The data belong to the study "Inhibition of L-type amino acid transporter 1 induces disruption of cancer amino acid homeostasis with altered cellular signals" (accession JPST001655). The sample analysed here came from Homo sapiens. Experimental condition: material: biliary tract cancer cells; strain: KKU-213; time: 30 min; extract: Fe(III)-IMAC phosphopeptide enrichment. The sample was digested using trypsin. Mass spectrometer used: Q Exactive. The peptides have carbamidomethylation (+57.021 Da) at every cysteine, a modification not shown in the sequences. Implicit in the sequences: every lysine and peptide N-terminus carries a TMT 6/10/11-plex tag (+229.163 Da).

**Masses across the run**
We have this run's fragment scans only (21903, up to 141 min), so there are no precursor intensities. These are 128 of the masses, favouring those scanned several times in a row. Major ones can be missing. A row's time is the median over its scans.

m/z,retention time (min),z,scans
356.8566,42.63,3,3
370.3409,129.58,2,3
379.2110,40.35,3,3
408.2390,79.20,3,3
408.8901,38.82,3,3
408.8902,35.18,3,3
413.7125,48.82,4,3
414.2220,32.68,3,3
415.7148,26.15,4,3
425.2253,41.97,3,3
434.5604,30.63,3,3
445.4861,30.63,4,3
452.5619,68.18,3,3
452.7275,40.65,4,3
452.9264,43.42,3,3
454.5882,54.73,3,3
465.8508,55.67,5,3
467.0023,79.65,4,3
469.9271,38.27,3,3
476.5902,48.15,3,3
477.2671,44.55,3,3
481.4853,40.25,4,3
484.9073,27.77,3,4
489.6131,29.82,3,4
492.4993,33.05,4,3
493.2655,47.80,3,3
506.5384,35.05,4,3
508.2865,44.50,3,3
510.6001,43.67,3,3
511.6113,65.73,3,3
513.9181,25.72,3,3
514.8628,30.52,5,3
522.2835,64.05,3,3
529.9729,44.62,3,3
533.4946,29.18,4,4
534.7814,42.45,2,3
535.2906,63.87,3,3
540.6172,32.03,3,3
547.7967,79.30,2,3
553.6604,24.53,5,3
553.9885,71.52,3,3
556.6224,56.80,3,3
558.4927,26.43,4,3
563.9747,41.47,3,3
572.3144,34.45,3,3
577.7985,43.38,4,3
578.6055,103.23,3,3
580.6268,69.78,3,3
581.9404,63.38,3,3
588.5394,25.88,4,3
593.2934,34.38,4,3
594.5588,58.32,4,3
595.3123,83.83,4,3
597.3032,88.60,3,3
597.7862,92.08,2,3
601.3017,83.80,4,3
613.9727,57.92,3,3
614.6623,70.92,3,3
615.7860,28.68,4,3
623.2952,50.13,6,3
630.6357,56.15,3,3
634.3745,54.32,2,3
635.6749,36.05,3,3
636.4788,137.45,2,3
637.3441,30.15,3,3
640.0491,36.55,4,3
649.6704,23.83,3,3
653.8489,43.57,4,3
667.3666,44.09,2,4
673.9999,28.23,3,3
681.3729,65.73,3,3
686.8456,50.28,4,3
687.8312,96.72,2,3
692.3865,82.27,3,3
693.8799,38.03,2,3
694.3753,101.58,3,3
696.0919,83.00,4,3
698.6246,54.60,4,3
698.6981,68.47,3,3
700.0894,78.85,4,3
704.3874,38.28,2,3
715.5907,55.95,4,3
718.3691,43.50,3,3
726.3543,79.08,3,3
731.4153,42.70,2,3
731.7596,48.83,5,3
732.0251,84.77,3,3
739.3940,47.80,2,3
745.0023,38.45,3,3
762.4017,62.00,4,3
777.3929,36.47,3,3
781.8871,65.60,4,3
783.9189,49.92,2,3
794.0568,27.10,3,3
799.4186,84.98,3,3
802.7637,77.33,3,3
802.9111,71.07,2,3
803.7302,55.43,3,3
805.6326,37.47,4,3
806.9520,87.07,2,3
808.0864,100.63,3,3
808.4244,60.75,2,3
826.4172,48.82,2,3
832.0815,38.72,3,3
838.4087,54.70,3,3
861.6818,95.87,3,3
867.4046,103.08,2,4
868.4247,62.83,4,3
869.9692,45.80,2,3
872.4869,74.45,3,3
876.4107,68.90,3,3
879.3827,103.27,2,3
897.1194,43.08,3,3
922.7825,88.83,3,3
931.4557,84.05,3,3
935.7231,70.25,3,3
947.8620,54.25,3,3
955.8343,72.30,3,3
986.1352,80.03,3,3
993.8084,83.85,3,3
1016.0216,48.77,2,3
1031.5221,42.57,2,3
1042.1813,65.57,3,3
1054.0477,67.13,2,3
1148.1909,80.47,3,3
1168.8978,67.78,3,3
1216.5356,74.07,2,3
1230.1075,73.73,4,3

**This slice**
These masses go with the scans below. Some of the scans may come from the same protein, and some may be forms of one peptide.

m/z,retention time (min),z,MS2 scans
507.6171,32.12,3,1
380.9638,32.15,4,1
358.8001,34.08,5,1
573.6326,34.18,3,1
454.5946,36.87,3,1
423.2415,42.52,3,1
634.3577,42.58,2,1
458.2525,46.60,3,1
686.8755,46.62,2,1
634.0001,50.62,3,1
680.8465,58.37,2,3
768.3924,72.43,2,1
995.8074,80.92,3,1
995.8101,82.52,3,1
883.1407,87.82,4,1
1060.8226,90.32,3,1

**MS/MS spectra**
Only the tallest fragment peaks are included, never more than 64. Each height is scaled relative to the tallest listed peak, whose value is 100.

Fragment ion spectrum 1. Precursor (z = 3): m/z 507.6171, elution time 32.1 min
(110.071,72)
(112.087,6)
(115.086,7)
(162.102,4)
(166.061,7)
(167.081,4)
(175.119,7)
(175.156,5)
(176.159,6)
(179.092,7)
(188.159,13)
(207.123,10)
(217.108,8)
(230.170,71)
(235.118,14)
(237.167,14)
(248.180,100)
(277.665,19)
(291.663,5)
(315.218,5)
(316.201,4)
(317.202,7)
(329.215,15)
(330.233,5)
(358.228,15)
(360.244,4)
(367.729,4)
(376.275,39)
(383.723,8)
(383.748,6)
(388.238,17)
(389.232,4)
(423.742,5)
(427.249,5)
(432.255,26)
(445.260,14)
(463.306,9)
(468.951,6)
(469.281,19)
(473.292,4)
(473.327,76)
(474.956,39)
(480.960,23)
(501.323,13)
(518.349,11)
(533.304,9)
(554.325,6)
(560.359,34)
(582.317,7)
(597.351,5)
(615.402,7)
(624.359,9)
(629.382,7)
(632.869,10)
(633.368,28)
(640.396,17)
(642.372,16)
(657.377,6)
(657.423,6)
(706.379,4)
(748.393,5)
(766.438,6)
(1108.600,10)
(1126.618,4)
Fragment assignments:
376.275 → y1 +K
463.306 → y2 +S
560.359 → y3 +P
317.202 → b1 +S
388.238 → b2 +A
501.323 → b3 +I
657.423 → b4 +R
329.215 → b4^2+
629.382 → y4-98
766.438 → y5-98
383.723 → y5-98^2+
640.396 → b4-17
389.232 → b5-17^2+
432.255 → b6-98^2+
360.244 → a2
473.327 → a3
474.956 → precursor-98^3+
110.071 → immonium H
112.087 → immonium R-17
230.170 → intact tag
Top hit: SAIRHS(ph)PSK (99%)

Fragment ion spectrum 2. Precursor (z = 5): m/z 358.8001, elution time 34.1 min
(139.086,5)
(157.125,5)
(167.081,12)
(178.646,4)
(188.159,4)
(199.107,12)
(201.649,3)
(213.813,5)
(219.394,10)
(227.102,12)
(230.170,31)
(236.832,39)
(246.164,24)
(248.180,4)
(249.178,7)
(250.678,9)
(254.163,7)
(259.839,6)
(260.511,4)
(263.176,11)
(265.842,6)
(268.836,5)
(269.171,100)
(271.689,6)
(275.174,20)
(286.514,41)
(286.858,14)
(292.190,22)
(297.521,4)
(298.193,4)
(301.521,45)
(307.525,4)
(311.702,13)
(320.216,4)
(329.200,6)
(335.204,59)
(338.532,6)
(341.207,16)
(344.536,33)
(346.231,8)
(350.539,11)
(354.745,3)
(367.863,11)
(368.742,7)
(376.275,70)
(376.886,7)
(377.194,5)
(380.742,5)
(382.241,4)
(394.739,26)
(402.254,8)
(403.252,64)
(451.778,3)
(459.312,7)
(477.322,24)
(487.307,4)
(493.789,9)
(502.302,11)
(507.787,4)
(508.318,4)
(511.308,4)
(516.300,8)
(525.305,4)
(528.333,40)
Fragment assignments:
376.275 → y1 +K
477.322 → y2 +T
271.689 → b2^2+ +RR
320.216 → b3^2+ +P
213.813 → b3^3+
368.742 → b4^2+ +P
246.164 → b4^3+
377.194 → b7^3+ +S(ph)PE
459.312 → y2-18
263.176 → b2-17^2+
311.702 → b3-17^2+
403.252 → b5-98^2+
451.778 → b6-98^2+
516.300 → b7-98^2+
230.170 → intact tag
Top hit: RRPPS(ph)PEPSTK (95%)

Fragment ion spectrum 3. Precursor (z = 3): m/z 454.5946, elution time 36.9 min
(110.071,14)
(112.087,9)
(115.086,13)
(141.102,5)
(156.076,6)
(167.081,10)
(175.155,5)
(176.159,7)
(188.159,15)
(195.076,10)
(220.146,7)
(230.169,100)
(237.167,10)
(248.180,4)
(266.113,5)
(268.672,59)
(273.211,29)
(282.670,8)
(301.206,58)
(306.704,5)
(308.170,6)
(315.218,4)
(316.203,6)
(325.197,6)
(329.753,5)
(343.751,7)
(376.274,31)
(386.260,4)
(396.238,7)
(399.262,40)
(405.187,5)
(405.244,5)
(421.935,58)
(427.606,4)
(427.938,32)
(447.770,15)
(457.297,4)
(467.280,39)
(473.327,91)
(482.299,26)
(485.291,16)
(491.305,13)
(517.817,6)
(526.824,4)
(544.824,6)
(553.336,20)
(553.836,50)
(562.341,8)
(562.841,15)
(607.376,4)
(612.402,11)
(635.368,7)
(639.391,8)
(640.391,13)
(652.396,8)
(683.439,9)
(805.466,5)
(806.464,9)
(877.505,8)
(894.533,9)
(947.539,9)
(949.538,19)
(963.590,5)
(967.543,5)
Fragment assignments:
376.274 → y1 +K
473.327 → y2 +P
237.167 → y2^2+
315.218 → y3^2+ +R
399.262 → y5^2+ +PA
301.206 → b1 +A
612.402 → y3-17
306.704 → y3-17^2+
683.439 → y4-17
963.590 → y7-98
482.299 → y7-98^2+
467.280 → b3-98
635.368 → b5-98
396.238 → b6-98^2+
273.211 → a1
421.935 → precursor-98^3+
325.197 → internal PAR
112.087 → immonium R-17
230.169 → intact tag
Top hit: APS(ph)PARPK (99%)

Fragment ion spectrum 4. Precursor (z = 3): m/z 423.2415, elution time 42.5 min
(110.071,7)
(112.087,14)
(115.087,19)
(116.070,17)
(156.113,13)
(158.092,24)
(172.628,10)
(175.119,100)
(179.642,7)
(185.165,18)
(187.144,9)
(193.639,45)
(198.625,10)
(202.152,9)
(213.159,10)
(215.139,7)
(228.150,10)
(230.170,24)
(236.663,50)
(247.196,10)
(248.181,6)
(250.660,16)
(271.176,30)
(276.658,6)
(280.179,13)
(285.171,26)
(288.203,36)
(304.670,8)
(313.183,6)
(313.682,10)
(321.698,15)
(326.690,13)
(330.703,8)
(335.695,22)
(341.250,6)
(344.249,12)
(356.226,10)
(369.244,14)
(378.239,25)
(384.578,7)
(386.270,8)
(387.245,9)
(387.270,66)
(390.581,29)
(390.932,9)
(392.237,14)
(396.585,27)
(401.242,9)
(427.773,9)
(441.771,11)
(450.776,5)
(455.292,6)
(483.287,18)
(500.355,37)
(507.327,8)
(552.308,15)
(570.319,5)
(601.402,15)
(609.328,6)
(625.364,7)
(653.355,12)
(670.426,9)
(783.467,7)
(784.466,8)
Fragment assignments:
175.119 → y1 +R
288.203 → y2 +L
387.270 → y3 +V
500.355 → y4 +I
601.402 → y5 +T
386.270 → b1 +R
193.639 → b1^2+
250.660 → b2^2+ +N
158.092 → y1-17
271.176 → y2-17
670.426 → y6-98
784.466 → y7-98
483.287 → b2-17
285.171 → b3-98^2+
335.695 → b4-98^2+
783.467 → b5-98
392.237 → b5-98^2+
441.771 → b6-98^2+
390.581 → precursor-98^3+
185.165 → internal IV-28
187.144 → internal TI-28
213.159 → internal IV
215.139 → internal TI
112.087 → immonium R-17
230.170 → intact tag
Top hit: RNS(ph)TIVLR (98%)

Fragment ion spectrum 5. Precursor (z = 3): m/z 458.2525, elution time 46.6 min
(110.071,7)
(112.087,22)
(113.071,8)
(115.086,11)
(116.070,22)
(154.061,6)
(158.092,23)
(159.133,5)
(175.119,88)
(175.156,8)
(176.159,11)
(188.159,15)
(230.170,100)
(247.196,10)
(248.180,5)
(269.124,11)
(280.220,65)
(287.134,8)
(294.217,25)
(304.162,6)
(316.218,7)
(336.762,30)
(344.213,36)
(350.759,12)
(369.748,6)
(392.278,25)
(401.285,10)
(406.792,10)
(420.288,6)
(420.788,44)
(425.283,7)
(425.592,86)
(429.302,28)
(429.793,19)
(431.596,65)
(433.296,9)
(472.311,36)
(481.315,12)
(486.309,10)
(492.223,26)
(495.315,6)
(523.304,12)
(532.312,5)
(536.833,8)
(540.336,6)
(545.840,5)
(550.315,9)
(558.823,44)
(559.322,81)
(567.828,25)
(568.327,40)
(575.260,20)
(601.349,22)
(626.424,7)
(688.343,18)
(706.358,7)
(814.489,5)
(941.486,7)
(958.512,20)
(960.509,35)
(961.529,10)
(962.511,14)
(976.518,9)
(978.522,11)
Fragment assignments:
175.119 → y1 +R
304.162 → y2 +E
492.223 → y4 +GM
294.217 → b1^2+ +K
350.759 → b2^2+ +L
158.092 → y1-17
287.134 → y2-17
575.260 → y5-98
688.343 → y6-98
392.278 → b3-98^2+
420.788 → b4-98^2+
486.309 → b5-98^2+
425.592 → precursor-98^3+
112.087 → immonium R-17
230.170 → intact tag
Top hit: KLT(ph)GMER (99%)

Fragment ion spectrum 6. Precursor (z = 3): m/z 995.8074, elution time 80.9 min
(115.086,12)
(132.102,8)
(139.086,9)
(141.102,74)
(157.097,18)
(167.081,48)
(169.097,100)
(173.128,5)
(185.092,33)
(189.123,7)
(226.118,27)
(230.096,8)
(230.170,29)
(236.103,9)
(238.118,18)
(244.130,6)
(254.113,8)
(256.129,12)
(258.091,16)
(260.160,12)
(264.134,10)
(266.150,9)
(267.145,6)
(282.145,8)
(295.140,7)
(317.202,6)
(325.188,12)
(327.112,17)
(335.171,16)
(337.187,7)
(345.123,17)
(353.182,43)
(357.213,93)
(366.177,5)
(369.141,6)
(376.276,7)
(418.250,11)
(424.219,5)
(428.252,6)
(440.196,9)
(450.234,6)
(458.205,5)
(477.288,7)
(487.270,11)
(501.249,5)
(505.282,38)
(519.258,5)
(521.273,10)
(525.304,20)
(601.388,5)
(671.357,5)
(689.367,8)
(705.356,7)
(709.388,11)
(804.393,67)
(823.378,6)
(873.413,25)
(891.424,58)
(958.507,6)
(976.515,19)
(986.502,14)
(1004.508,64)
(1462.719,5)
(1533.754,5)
Fragment assignments:
132.102 → y1 +L
189.123 → y2 +G
260.160 → y3 +A
357.213 → y4 +P
428.252 → y5 +A
525.304 → y6 +P
709.388 → y8 +PS
317.202 → b1 +S
418.250 → b2 +T
505.282 → b3 +S
689.367 → b5 +PS
804.393 → b6 +D
891.424 → b7 +S
1004.508 → b8 +L
487.270 → b3-18
671.357 → b5-18
873.413 → b7-18
986.502 → b8-18
477.288 → a3
976.515 → a8
141.102 → internal PA-28
157.097 → internal SP-28
167.081 → internal SP-18
169.097 → internal PA
185.092 → internal SP
226.118 → internal PAG
230.096 → internal PC-28
238.118 → internal SPA-18
256.129 → internal SPA
258.091 → internal PC
264.134 → internal PSP-18
266.150 → internal PAP
282.145 → internal PSP
327.112 → internal PCS-18
337.187 → internal PAPA
345.123 → internal PCS
353.182 → internal SPAP
450.234 → internal PAPSP
458.205 → internal SLPC
521.273 → internal PAPSPA
230.170 → intact tag
Top hit: STSPSDSLPCSLAGSPAPS(ph)PAPSPAPAGL (60%); else STSPSDSLPCSLAGS(ph)PAPSPAPSPAPAGL (20%); else STSPSDSLPCS(ph)LAGSPAPSPAPSPAPAGL (10%); else STSPSDSLPCSLAGSPAPSPAPS(ph)PAPAGL (5%)
These differ only in where the modification sits.

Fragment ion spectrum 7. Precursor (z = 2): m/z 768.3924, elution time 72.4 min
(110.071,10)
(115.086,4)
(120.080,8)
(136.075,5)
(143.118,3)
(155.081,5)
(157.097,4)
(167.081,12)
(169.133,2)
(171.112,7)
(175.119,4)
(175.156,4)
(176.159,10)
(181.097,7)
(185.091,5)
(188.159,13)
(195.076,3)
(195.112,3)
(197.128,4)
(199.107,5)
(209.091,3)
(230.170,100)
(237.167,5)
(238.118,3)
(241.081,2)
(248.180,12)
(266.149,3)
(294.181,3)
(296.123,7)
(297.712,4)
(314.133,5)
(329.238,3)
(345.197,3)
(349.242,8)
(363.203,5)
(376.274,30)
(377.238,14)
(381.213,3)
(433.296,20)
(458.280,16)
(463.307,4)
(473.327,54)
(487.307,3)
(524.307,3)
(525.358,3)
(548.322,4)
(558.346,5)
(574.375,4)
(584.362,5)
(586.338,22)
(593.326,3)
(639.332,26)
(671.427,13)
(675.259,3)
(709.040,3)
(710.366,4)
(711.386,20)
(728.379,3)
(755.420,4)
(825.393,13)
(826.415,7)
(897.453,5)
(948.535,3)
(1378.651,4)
Fragment assignments:
376.274 → y1 +K
433.296 → y2 +G
711.386 → y4 +DY
826.415 → y5 +D
710.366 → b4
825.393 → b5 +D
525.358 → b3-98
136.075 → immonium Y
230.170 → intact tag
Top hit: ILS(ph)SDDYGK (80%); else ILSS(ph)DDYGK (15%)
These differ only in where the modification sits.

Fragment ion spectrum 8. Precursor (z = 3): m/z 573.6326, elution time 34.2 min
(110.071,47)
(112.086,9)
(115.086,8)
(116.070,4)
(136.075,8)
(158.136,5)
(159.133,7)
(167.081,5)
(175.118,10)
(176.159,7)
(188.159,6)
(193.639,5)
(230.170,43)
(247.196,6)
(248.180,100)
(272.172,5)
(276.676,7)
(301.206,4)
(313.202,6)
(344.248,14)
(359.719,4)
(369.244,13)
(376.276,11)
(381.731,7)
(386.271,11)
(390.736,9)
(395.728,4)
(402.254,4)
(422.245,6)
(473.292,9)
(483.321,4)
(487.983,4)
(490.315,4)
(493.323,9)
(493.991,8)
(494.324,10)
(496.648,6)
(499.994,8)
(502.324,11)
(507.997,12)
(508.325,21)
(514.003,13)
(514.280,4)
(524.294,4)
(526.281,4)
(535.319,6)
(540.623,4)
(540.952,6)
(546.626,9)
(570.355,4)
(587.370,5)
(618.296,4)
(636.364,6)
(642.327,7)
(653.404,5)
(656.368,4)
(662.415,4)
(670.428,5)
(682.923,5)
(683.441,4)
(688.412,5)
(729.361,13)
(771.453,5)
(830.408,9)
Fragment assignments: -
Top hit: no peptide assigned

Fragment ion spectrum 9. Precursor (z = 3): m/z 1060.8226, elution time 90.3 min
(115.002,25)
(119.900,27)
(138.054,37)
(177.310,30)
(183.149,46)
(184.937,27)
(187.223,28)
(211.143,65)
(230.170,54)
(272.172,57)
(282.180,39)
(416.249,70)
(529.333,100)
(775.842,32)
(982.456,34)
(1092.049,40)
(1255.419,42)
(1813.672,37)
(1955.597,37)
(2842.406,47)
Fragment assignments:
272.172 → y2 +PR
416.249 → b1 +W
529.333 → b2 +I
982.456 → y10-98
282.180 → internal APL
230.170 → intact tag
Top hit: WIPLS(ph)SDAQAPLAQPESPTAS(ph)AGDEPR (10%); else WIPLSS(ph)DAQAPLAQPESPTAS(ph)AGDEPR (10%); else WIPLSSDAQAPLAQPES(ph)PTAS(ph)AGDEPR (5%); else WIPLS(ph)SDAQAPLAQPESPT(ph)ASAGDEPR (5%)
These differ only in where the modification sits.

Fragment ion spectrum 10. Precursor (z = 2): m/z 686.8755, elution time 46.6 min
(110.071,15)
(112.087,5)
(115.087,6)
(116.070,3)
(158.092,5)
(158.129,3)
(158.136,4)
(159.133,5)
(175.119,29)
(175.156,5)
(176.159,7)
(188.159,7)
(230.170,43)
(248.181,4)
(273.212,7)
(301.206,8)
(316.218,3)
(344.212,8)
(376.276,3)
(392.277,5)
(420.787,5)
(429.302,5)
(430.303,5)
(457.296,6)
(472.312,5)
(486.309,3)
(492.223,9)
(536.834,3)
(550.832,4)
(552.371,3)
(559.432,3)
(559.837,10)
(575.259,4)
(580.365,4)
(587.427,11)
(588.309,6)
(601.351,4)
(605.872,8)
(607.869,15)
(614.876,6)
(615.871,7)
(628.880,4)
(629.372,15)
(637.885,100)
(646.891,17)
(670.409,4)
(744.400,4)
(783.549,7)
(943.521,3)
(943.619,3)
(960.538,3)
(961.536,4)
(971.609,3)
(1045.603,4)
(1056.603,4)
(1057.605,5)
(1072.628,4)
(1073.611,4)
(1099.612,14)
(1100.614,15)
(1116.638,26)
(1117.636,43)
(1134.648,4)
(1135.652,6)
Fragment assignments:
175.119 → y1 +R
492.223 → y4 +GME
587.427 → b1 +K
158.092 → y1-17
575.259 → y5-98
783.549 → b3-98
420.787 → b4-98^2+
971.609 → b5-98
486.309 → b5-98^2+
550.832 → b6-98^2+
559.432 → a1
637.885 → precursor-98^2+
112.087 → immonium R-17
230.170 → intact tag
Top hit: KLT(ph)GMER (99%)

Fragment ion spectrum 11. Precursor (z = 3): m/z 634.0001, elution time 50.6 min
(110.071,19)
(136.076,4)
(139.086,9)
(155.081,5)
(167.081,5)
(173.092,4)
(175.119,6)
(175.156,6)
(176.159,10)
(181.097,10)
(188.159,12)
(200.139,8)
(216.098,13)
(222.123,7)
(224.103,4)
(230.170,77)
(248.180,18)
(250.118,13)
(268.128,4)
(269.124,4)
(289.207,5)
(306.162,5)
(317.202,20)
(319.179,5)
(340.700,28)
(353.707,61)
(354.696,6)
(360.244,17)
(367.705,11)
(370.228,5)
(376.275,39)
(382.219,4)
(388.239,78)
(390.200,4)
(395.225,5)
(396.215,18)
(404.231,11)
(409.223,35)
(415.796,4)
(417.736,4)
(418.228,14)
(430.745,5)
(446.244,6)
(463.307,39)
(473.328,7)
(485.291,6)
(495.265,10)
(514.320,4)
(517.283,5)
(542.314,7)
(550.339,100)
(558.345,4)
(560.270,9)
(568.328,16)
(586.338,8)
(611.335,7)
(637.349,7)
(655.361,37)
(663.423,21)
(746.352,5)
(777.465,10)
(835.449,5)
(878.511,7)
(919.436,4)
Fragment assignments:
376.275 → y1 +K
463.307 → y2 +S
550.339 → y3 +S
663.423 → y4 +I
777.465 → y5 +N
878.511 → y6 +T
317.202 → b1 +S
388.239 → b2 +A
485.291 → b3 +P
586.338 → b4 +T
370.228 → b2-18
568.328 → b4-18
655.361 → b5-98
289.207 → a1
360.244 → a2
558.345 → a4
155.081 → internal TA-18
173.092 → internal TA
216.098 → internal TN
230.170 → intact tag
Top hit: SAPTS(ph)PTATNISSK (95%)

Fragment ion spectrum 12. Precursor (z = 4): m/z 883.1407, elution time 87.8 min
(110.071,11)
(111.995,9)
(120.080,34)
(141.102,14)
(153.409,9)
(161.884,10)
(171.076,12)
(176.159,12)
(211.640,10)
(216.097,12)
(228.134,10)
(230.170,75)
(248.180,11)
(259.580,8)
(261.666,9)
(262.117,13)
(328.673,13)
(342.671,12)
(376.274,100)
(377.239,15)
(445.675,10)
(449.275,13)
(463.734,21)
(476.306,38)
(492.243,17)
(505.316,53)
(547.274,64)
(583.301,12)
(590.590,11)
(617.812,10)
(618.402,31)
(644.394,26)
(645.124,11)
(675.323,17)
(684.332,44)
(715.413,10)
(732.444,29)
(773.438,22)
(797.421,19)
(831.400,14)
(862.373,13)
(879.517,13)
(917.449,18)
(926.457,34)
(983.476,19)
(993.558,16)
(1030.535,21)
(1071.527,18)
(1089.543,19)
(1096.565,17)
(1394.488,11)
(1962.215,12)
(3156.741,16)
Fragment assignments:
376.274 → y1 +K
505.316 → y2 +E
618.402 → y3 +L
732.444 → y4 +N
879.517 → y5 +F
993.558 → y6 +N
547.274 → b3 +MAD
684.332 → b4 +H
342.671 → b4^2+
797.421 → b5 +L
926.457 → b6 +E
463.734 → b6^2+
983.476 → b7 +G
492.243 → b7^2+
1096.565 → b8 +L
715.413 → y4-17
583.301 → b9-98^2+
216.097 → internal TN
228.134 → internal NL
262.117 → internal NF
110.071 → immonium H
120.080 → immonium F
230.170 → intact tag
Top hit: MADHLEGLS(ph)SDDEETS(ph)TDITNFNLEK (20%); else MADHLEGLS(ph)S(ph)DDEETSTDITNFNLEK (15%); else MADHLEGLS(ph)SDDEET(ph)STDITNFNLEK (10%); else MADHLEGLS(ph)SDDEETST(ph)DITNFNLEK (10%)
These differ only in where the modification sits.

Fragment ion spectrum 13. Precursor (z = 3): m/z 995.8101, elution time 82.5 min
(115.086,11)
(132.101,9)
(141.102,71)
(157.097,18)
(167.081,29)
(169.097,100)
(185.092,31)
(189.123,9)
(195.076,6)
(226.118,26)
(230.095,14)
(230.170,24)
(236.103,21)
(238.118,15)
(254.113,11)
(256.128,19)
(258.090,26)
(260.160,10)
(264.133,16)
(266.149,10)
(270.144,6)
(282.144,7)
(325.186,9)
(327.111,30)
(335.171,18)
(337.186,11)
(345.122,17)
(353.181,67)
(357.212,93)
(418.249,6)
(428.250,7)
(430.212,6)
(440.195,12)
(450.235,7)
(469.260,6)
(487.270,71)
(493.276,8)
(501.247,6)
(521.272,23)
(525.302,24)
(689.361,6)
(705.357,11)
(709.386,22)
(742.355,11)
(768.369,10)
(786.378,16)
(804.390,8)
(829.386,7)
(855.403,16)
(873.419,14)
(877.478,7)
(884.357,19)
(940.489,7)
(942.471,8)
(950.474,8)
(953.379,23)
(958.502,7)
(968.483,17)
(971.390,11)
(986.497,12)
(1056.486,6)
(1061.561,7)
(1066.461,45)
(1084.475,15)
Fragment assignments:
132.101 → y1 +L
189.123 → y2 +G
260.160 → y3 +A
357.212 → y4 +P
428.250 → y5 +A
525.302 → y6 +P
709.386 → y8 +PS
877.478 → y10 +PA
1061.561 → y12 +PS
418.249 → b2 +ST
884.357 → b6
971.390 → b7 +S
1084.475 → b8 +L
487.270 → b3-98
786.378 → b6-98
873.419 → b7-98
953.379 → b7-18
986.497 → b8-98
1066.461 → b8-18
1056.486 → a8
226.118 → internal PAG
238.118 → internal SPA-18
256.128 → internal SPA
264.133 → internal PSP-18
266.149 → internal PAP
282.144 → internal PSP
327.111 → internal PCS-18
337.186 → internal PAPA
345.122 → internal PCS
353.181 → internal SPAP
450.235 → internal PAPSP
521.272 → internal PAPSPA
230.170 → intact tag
Top hit: STS(ph)PSDSLPCSLAGSPAPSPAPSPAPAGL (90%); else STSPS(ph)DSLPCSLAGSPAPSPAPSPAPAGL (5%)
These differ only in where the modification sits.

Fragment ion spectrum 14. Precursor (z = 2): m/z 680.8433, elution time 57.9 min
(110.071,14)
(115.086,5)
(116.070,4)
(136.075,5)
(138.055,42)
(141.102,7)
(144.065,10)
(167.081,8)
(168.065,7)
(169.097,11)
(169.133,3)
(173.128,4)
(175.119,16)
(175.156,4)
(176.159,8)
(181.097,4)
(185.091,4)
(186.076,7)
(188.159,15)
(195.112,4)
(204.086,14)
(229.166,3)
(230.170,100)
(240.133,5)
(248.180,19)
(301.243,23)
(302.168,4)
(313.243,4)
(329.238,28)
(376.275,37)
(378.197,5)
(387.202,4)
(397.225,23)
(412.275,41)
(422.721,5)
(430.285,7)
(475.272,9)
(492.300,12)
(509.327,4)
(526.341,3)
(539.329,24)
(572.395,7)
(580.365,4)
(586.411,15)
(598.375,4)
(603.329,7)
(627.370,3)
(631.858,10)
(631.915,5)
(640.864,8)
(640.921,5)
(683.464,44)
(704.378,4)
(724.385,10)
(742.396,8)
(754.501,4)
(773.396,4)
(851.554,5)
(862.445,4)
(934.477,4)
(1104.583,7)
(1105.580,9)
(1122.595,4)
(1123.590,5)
Fragment assignments:
175.119 → y1 +R
539.329 → y5
329.238 → b1 +V
492.300 → b2 +Y
934.477 → y8-98
724.385 → b4-98
301.243 → a1
627.370 → a3
631.858 → precursor-98^2+
136.075 → immonium Y
230.170 → intact tag
Top hit: VYYS(ph)PPVAR (90%)

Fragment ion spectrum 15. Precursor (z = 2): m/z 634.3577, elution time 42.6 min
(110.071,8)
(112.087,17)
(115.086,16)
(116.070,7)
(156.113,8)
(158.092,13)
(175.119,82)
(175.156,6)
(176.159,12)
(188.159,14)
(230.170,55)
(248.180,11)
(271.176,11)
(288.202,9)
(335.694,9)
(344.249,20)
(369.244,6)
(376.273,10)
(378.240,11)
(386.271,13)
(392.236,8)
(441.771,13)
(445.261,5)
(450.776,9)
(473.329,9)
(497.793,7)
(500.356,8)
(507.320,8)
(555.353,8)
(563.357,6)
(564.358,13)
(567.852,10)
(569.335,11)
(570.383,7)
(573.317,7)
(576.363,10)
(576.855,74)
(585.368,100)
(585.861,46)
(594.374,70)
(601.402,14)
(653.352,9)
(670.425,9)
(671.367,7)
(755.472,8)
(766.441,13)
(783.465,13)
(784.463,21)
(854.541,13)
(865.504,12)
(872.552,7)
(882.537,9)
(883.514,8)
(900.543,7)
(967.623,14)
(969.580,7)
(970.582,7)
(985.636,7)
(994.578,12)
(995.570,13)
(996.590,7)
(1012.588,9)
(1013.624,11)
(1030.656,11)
Same neutral mass as scan 4, in a different charge state and at about the same time. Recurring here: that scan's b1, y1, y2, y4 and y5.
Fragment assignments:
175.119 → y1 +R
288.202 → y2 +L
500.356 → y4 +IV
601.402 → y5 +T
386.271 → b1 +R
158.092 → y1-17
271.176 → y2-17
670.425 → y6-98
784.463 → y7-98
569.335 → b3-98
335.694 → b4-98^2+
783.465 → b5-98
392.236 → b5-98^2+
882.537 → b6-98
441.771 → b6-98^2+
585.368 → precursor-98^2+
112.087 → immonium R-17
230.170 → intact tag
Top hit: RNS(ph)TIVLR (98%)

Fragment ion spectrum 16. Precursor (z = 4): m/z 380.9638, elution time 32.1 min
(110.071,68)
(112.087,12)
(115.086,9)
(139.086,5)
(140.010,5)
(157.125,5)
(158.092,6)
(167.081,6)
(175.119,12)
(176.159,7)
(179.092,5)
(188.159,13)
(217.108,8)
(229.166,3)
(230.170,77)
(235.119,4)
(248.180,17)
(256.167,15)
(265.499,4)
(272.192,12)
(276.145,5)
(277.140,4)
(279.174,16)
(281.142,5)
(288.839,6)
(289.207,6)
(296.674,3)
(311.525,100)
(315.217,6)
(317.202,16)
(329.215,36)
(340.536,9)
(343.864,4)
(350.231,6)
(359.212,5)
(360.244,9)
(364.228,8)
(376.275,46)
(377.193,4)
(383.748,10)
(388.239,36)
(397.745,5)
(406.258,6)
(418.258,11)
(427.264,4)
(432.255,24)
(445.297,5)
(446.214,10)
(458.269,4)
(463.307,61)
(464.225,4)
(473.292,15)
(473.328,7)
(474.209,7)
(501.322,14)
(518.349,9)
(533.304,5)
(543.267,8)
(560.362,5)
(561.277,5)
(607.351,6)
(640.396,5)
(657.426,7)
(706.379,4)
Same neutral mass as scan 1, in a different charge state and at about the same time. The peaks in common include scan 1's b1, b2, b3, b4, b4^2+, y1, y2 and y3.
Fragment assignments:
376.275 → y1 +K
463.307 → y2 +S
560.362 → y3 +P
317.202 → b1 +S
388.239 → b2 +A
501.322 → b3 +I
657.426 → b4 +R
329.215 → b4^2+
397.745 → b5^2+ +H
265.499 → b5^3+
445.297 → y2-18
640.396 → b4-17
432.255 → b6-98^2+
289.207 → a1
360.244 → a2
473.328 → a3
110.071 → immonium H
112.087 → immonium R-17
230.170 → intact tag
Top hit: SAIRHS(ph)PSK (99%)

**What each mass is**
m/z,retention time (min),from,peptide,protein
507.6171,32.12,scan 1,SAIRHS(ph)PSK,MTCL2
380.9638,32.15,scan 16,SAIRHS(ph)PSK,MTCL2
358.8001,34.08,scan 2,RRPPS(ph)PEPSTK,SPTBN1
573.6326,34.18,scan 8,no label,-
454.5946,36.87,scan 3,APS(ph)PARPK,MTCL2
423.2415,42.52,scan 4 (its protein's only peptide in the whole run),RNS(ph)TIVLR,NAV1 (rests on one peptide)
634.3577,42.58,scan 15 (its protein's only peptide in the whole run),RNS(ph)TIVLR,NAV1 (rests on one peptide)
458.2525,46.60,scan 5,KLT(ph)GMER,SPTBN1
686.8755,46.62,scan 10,KLT(ph)GMER,SPTBN1
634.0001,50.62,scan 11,SAPTS(ph)PTATNISSK,PEAK1
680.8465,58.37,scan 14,VYYS(ph)PPVAR,MTCL2
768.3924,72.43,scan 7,ILS(ph)SDDYGK (site uncertain),SPTBN1
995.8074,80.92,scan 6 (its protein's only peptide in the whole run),STSPSDSLPCSLAGSPAPS(ph)PAPSPAPAGL (site uncertain),KLF16 (rests on one peptide)
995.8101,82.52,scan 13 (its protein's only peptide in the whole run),STS(ph)PSDSLPCSLAGSPAPSPAPSPAPAGL (site uncertain),KLF16 (rests on one peptide)
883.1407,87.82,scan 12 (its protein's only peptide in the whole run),MADHLEGLS(ph)SDDEETS(ph)TDITNFNLEK (only a guess),"PAXBP1, if the peptide is right (rests on one peptide)"
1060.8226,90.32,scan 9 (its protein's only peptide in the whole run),WIPLS(ph)SDAQAPLAQPESPTAS(ph)AGDEPR (only a guess),"OTUD7B, if the peptide is right (rests on one peptide)"

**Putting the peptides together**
- Scans 1, 3, 14 and 16: 3 peptides of Microtubule cross-linking factor 2 (MTCL2, O94964). These scans cover residues 33-40, 1252-1260 and 1632-1640 of its 1661 residues.
- Scans 2, 5, 7 and 10: 3 peptides of Spectrin beta chain, non-erythrocytic 1 (SPTBN1, Q01082). These scans cover residues 660-668, 997-1003 and 2098-2108 of its 2364 residues.